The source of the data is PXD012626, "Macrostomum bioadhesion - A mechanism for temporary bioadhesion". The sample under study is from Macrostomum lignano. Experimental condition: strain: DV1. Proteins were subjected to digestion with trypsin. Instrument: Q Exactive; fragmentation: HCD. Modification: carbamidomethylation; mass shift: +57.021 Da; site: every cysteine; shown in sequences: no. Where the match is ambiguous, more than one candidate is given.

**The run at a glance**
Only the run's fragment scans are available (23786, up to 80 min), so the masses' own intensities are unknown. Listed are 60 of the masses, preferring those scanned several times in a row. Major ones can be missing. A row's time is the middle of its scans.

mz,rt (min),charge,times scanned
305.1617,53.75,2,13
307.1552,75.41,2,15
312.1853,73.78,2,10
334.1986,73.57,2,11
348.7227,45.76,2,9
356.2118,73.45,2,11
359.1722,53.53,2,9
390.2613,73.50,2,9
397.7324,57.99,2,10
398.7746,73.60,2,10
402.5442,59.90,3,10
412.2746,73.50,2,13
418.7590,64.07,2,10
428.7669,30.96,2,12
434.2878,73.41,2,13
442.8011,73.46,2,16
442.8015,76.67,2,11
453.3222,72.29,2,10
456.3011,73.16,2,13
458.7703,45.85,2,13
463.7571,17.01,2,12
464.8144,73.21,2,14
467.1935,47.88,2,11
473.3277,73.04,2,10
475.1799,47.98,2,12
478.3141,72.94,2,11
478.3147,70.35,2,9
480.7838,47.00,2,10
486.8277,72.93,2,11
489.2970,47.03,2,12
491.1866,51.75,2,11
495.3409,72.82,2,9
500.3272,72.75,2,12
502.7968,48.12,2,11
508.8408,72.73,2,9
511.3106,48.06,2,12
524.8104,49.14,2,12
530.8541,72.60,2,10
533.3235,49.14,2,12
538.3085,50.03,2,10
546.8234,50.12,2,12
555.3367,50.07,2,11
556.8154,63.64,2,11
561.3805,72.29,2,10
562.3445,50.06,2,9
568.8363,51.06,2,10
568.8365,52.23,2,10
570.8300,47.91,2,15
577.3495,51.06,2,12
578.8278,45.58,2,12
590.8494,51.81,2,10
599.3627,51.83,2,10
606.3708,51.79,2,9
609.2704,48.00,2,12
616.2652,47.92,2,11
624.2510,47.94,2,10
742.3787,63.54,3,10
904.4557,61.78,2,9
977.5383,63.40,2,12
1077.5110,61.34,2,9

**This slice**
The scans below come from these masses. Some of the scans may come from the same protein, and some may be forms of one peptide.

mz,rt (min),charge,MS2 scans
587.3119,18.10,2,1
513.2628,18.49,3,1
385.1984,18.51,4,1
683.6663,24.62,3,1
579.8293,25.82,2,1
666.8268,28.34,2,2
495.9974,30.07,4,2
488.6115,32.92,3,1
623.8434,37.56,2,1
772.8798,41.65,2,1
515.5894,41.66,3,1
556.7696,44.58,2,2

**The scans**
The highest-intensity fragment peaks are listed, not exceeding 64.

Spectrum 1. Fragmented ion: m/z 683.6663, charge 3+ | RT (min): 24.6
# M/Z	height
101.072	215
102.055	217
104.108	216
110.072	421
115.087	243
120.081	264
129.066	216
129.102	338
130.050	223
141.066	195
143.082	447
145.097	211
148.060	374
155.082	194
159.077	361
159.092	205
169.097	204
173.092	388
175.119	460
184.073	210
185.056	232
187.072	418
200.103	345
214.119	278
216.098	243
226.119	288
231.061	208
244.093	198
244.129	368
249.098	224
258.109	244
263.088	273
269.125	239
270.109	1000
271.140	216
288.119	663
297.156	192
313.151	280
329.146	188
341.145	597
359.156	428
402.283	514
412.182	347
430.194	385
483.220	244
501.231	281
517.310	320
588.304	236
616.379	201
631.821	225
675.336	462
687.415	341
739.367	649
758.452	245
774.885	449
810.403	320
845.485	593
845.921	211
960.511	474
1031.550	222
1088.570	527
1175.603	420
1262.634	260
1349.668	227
Explained peaks:
internal AG-CO	101.07
internal AA-CO	115.09
internal AG	129.07
internal AA	143.08
internal TA-CO	145.10
internal TA-H2O	155.08
a2	159.08
internal TA	173.09
y1	175.12
b2	187.07
internal AAG	200.10
internal AAA	214.12
internal GAS	216.10
internal GAD	244.09
internal DK	244.13
b3-H2O	270.11
internal AAAG	271.14
b3	288.12
b4-H2O	341.15
b4	359.16
y3	402.28
b5-H2O	412.18
b5	430.19
b6-H2O	483.22
b6	501.23
y4	517.31
y12 2+	588.30
y5	616.38
y13 2+	631.82
y14 2+	675.34
y6	687.42
y16 2+	739.37
y7	758.45
y17 2+	774.89
y18 2+	810.40
y8	845.49
y19 2+	845.92
y9	960.51
y10	1031.55
y11	1088.57
y12	1175.60
y13	1262.63
y14	1349.67
Likeliest peptide: ADTAAAAGASSSGADSAAVDKVR, very strong, 99%

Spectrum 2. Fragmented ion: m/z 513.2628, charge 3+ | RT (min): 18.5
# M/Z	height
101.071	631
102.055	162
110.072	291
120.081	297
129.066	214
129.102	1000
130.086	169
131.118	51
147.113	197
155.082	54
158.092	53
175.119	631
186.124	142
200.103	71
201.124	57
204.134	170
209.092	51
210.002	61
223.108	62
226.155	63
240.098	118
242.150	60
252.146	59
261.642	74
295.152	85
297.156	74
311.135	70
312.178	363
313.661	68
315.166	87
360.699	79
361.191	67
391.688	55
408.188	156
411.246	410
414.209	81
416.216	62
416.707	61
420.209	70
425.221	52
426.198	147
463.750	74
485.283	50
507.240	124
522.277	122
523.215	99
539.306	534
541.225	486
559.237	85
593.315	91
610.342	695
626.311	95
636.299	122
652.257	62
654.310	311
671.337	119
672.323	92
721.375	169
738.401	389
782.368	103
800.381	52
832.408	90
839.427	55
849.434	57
Explained peaks:
imm. Q	101.07
a1	102.06
imm. H	110.07
y1-NH3	158.09
y1	175.12
internal GK	186.12
internal QA	200.10
internal LQ	242.15
y4-NH3 2+	261.64
y2-NH3	295.15
b3-H2O	297.16
y2	312.18
b3	315.17
y6-NH3 2+	361.19
b7-H2O 2+	391.69
y3	411.25
y7-NH3 2+	425.22
b4-H2O	426.20
y4-NH3	522.28
y4	539.31
b5-H2O	541.23
b5	559.24
y5-NH3	593.32
y5	610.34
b6-H2O	654.31
b6	672.32
y6-NH3	721.38
y6	738.40
b7-H2O	782.37
b7	800.38
y7-NH3	849.43
Likeliest peptide: EGKEDLQQAQVHR, very strong, 99%

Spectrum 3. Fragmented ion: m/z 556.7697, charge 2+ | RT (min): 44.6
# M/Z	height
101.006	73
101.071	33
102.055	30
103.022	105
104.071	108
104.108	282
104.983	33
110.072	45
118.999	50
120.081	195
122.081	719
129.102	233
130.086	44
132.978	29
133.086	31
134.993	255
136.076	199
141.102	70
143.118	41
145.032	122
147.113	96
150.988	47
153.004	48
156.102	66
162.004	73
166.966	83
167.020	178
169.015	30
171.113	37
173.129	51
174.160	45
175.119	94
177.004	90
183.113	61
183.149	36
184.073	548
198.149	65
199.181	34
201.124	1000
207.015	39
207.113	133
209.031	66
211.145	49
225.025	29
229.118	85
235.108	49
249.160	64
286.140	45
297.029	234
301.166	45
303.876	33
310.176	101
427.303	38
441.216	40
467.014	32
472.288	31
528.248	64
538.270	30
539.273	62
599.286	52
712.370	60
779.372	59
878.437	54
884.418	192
Explained peaks:
y1-H2O	129.10
y1-NH3	130.09
imm. Y	136.08
y1	147.11
a2	201.12
b2	229.12
b3	286.14
y2	310.18
y3	441.22
y4	528.25
y5	599.29
y6	712.37
y8	884.42
Likeliest peptide: DIGDLASMYK, very strong, 99%

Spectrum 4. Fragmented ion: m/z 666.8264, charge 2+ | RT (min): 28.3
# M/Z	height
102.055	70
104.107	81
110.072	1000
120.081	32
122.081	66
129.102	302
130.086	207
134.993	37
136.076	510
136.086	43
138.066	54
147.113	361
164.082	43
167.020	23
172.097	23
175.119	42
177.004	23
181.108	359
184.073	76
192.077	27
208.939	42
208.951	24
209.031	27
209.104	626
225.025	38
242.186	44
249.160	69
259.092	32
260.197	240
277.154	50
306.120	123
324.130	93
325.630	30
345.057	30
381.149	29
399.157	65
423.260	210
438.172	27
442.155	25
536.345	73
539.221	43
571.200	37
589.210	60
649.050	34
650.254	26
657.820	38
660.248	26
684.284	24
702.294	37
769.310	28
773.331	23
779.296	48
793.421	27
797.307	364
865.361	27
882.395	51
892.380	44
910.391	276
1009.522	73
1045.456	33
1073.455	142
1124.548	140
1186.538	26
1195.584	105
Explained peaks:
imm. E	102.06
imm. H	110.07
y1-H2O	129.10
y1-NH3	130.09
imm. Y	136.08
y1	147.11
a2	181.11
b2	209.10
y2-H2O	242.19
internal IY-CO	249.16
internal EE	259.09
y2	260.20
internal IY	277.15
b3-H2O	306.12
b3	324.13
b7-H2O 2+	325.63
b4	381.15
b8 2+	399.16
y3	423.26
b5	438.17
y4	536.35
b6	539.22
b7-H2O	650.25
prec-H2O 2+	657.82
a8	769.31
b8-H2O	779.30
b8	797.31
a9	882.40
b9-H2O	892.38
b9	910.39
y9	1009.52
a10	1045.46
b10	1073.46
y10	1124.55
b11	1186.54
y11	1195.58
Likeliest peptide: HADGGTEEIYLK, very strong, 99%

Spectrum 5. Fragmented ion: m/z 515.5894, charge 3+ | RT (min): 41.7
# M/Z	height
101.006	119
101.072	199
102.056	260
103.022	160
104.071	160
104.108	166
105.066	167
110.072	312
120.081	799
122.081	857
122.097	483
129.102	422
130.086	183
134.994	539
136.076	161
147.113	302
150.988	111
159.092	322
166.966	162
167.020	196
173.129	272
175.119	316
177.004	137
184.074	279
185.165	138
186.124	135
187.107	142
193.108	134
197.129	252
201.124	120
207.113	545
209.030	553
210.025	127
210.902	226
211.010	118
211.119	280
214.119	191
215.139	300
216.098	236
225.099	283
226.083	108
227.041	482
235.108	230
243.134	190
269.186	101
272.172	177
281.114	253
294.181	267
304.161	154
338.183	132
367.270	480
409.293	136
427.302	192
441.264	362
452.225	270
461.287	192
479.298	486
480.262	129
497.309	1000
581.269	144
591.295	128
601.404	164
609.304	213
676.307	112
Explained peaks:
imm. Q	101.07
imm. E	102.06
imm. H	110.07
imm. F	120.08
y1-H2O	129.10
y1-NH3	130.09
y1	147.11
imm. W	159.09
b2	225.10
y2	294.18
b3	338.18
b4	452.23
y3	480.26
b5	581.27
y4-H2O	591.30
y4	609.30
Likeliest peptide: HSLNENQIEWFK, very strong, 99%

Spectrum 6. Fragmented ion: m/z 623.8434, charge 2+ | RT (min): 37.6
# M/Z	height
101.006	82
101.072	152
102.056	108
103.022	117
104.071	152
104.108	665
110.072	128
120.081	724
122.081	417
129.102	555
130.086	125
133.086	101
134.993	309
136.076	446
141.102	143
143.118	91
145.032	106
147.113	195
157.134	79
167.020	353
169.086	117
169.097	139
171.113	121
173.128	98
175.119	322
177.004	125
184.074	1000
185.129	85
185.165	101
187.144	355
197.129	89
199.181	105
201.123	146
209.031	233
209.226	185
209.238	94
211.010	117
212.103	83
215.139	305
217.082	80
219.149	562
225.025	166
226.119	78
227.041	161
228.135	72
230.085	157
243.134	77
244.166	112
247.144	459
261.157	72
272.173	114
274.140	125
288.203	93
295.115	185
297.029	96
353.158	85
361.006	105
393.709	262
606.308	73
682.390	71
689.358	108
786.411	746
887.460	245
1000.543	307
Explained peaks:
imm. Q	101.07
imm. E	102.06
imm. F	120.08
y1	175.12
a2	219.15
b2	247.14
y2	288.20
y7 2+	393.71
y6	689.36
y7	786.41
y8	887.46
y9	1000.54
Likeliest peptide: FVITPGSEQIR, very strong, 99%

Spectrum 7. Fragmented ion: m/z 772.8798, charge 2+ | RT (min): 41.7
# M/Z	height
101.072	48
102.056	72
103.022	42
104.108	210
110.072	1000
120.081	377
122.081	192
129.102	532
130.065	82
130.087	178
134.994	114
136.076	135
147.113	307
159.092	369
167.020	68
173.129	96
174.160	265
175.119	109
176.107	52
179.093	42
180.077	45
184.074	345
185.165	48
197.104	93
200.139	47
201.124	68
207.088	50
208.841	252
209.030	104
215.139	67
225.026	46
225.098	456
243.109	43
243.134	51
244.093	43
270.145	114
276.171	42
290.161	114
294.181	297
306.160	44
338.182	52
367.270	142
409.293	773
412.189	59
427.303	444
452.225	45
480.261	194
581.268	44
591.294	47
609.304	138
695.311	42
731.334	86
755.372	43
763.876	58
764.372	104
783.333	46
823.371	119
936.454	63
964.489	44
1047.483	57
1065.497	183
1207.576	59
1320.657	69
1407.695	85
The same neutral mass as scan 5, at another charge and at about the same time. The peaks in common include that scan's b2, b3, b4, b5, y1, y2, y3 and y4.
Explained peaks:
imm. Q	101.07
imm. E	102.06
imm. H	110.07
imm. F	120.08
y1-H2O	129.10
y1-NH3	130.09
y1	147.11
imm. W	159.09
internal SL-CO	173.13
a2	197.10
internal SL	201.12
b2-H2O	207.09
internal IE-CO	215.14
b2	225.10
internal NQ	243.11
internal IE	243.13
internal NE	244.09
y2-H2O	276.17
y2	294.18
b3	338.18
b7 2+	412.19
b4	452.23
y3	480.26
b5	581.27
y4-H2O	591.29
y4	609.30
b6	695.31
prec-H2O 2+	763.88
prec-NH3 2+	764.37
b7	823.37
b8	936.45
y7	964.49
b9-H2O	1047.48
b9	1065.50
y9	1207.58
y10	1320.66
y11	1407.70
Likeliest peptide: HSLNENQIEWFK, very strong, 99%

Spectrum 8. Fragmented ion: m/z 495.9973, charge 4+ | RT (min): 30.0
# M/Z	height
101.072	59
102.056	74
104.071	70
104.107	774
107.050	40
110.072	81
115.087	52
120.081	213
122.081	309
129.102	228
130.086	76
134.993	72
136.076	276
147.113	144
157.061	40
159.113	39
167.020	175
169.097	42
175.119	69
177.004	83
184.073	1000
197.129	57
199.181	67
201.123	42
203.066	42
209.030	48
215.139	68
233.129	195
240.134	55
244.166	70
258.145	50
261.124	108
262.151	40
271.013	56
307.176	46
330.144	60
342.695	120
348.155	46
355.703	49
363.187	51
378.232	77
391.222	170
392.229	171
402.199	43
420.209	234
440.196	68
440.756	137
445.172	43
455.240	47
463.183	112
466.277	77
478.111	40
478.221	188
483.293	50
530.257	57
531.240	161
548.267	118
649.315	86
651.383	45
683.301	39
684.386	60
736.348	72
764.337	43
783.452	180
Explained peaks: no assignments
Likeliest peptide: none found

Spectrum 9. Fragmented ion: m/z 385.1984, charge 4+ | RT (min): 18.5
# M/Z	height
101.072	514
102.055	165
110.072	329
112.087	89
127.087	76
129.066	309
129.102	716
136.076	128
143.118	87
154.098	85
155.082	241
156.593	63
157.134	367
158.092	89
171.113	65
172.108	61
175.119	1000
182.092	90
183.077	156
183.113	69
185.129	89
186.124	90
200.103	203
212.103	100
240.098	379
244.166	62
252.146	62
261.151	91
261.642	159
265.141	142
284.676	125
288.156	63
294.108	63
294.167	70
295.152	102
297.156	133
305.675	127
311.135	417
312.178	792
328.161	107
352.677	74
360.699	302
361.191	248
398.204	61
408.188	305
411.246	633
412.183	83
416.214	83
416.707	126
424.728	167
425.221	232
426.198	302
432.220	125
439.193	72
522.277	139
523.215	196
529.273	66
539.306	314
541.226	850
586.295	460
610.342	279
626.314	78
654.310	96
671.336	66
The same neutral mass as scan 2, at another charge and at about the same time. Shared peaks include that scan's y1, y2, y3, y4 and y5.
Explained peaks:
imm. Q	101.07
a1	102.06
imm. H	110.07
imm. R-NH3	112.09
y2 2+	156.59
y1-NH3	158.09
internal QA-CO	172.11
y1	175.12
internal GK	186.12
internal QA	200.10
y4-NH3 2+	261.64
y2-H2O	294.17
y2-NH3	295.15
b3-H2O	297.16
y5 2+	305.68
y2	312.18
internal QQA	328.16
y6-NH3 2+	361.19
y3	411.25
y7-NH3 2+	425.22
b4-H2O	426.20
y4-NH3	522.28
y4	539.31
b5-H2O	541.23
y5	610.34
b6-H2O	654.31
Likeliest peptide: EGKEDLQQAQVHR, strong, 90%

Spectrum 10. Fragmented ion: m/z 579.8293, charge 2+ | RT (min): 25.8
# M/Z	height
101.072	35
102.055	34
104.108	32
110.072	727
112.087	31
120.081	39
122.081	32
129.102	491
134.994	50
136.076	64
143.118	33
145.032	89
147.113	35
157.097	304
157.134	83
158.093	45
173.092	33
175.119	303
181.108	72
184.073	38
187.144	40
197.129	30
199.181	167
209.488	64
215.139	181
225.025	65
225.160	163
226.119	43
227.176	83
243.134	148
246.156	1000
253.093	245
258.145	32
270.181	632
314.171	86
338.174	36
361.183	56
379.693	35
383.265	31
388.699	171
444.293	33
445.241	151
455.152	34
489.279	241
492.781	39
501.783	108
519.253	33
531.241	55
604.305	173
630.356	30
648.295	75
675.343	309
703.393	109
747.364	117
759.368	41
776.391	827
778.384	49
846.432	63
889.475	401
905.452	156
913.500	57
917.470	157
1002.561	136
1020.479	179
Explained peaks:
imm. R-NH3	112.09
a2	129.10
b2	157.10
y1-NH3	158.09
internal TA	173.09
y1	175.12
internal LT-CO	187.14
internal LT-H2O	197.13
internal LL-CO	199.18
internal LT	215.14
internal LL	227.18
y2	246.16
b3	270.18
y6 2+	338.17
y3	361.18
y7-H2O 2+	379.69
b4	383.27
y7 2+	388.70
y8 2+	445.24
y4	489.28
y9 2+	501.78
y5	604.31
y6	675.34
y7-NH3	759.37
y7	776.39
y8	889.48
b9	913.50
y9	1002.56
Likeliest peptide: GVLLTADKDAR, very strong, 99%

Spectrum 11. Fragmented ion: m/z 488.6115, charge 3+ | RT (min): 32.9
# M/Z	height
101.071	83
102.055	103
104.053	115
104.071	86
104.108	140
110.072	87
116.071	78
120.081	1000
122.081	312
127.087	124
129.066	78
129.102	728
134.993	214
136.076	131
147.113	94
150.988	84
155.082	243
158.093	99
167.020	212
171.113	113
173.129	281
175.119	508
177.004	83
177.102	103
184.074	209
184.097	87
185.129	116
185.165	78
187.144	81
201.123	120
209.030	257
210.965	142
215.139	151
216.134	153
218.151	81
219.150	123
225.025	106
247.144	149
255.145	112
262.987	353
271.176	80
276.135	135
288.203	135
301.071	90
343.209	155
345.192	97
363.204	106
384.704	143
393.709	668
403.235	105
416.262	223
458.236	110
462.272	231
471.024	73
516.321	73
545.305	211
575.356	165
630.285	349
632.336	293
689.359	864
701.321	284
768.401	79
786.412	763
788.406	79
Explained peaks:
imm. Q	101.07
imm. E	102.06
imm. F	120.08
internal PG-CO	127.09
internal PG	155.08
y1-NH3	158.09
y1	175.12
internal IT-CO	187.14
internal IT	215.14
b2	216.13
internal FV-CO	219.15
internal FV	247.14
y2-NH3	271.18
y2	288.20
b3-H2O	345.19
b3	363.20
y7-H2O 2+	384.70
y7 2+	393.71
y3	416.26
b4	462.27
y4	545.31
b5	575.36
y5	632.34
y6	689.36
y7-H2O	768.40
y7	786.41
Likeliest peptide: SKFVITPGSEQIR selected as M+2, very strong, 99%

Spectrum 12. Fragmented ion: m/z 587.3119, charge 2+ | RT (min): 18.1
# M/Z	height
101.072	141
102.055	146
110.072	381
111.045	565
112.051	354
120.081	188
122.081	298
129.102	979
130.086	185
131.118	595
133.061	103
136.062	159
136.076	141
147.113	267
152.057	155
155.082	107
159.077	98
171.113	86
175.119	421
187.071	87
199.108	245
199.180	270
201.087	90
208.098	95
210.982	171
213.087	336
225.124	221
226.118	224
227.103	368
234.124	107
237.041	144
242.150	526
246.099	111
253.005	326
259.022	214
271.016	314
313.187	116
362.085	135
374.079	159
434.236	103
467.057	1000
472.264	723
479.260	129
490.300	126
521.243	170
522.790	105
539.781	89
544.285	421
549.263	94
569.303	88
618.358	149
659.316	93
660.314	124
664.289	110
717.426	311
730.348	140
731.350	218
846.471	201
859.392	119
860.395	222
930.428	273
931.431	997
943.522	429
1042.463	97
Explained peaks:
imm. Q	101.07
a1	102.06
y1-H2O	129.10
y1-NH3	130.09
y1	147.11
b2-H2O	213.09
y8 2+	472.26
y4	490.30
y9 2+	522.79
y5	618.36
y6	717.43
y7	846.47
y8	943.52
Likeliest peptide: [Acetyl]-STPEVQTNKK, very strong, 99%
Likely interfering peptide: LQAEADSGPQR/2 at m/z 586.29, with y1 175.12, b2 242.15, b3 313.19, y5 544.29, y6 659.32, y7 730.35, y8 859.39, y9 930.43

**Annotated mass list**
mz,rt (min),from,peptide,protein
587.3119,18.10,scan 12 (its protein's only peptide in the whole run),[Acetyl]-STPEVQTNKK,CCHC-type domain-containing protein (A0A1I8GAL3) (rests on one peptide)
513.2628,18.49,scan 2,EGKEDLQQAQVHR,Small ribosomal subunit protein uS10 (A0A1I8I2Q5)
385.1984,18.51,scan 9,EGKEDLQQAQVHR,Small ribosomal subunit protein uS10 (A0A1I8I2Q5)
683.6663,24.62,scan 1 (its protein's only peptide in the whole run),ADTAAAAGASSSGADSAAVDKVR,RCC1-like domain-containing protein (A0A267DNB0) (rests on one peptide)
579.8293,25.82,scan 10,GVLLTADKDAR,"Aconitate hydratase, mitochondrial (A0A1I8GD75)"
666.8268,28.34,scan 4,HADGGTEEIYLK,"Aconitate hydratase, mitochondrial (A0A1I8GD75)"
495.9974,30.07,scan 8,unknown,-
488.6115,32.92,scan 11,SKFVITPGSEQIR selected as M+2,"Aconitate hydratase, mitochondrial (A0A1I8GD75)"
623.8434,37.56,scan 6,FVITPGSEQIR,"Aconitate hydratase, mitochondrial (A0A1I8GD75)"
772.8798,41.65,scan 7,HSLNENQIEWFK,"Aconitate hydratase, mitochondrial (A0A1I8GD75)"
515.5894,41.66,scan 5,HSLNENQIEWFK,"Aconitate hydratase, mitochondrial (A0A1I8GD75)"
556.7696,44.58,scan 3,DIGDLASMYK,"Aconitate hydratase, mitochondrial (A0A1I8GD75)"

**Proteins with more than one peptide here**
- Scans 3, 4, 5, 6, 7, 10 and 11: 6 peptides of Aconitate hydratase, mitochondrial (A0A1I8GD75). These scans cover residues 331-351, 430-442 and 762-785 of its 800 residues.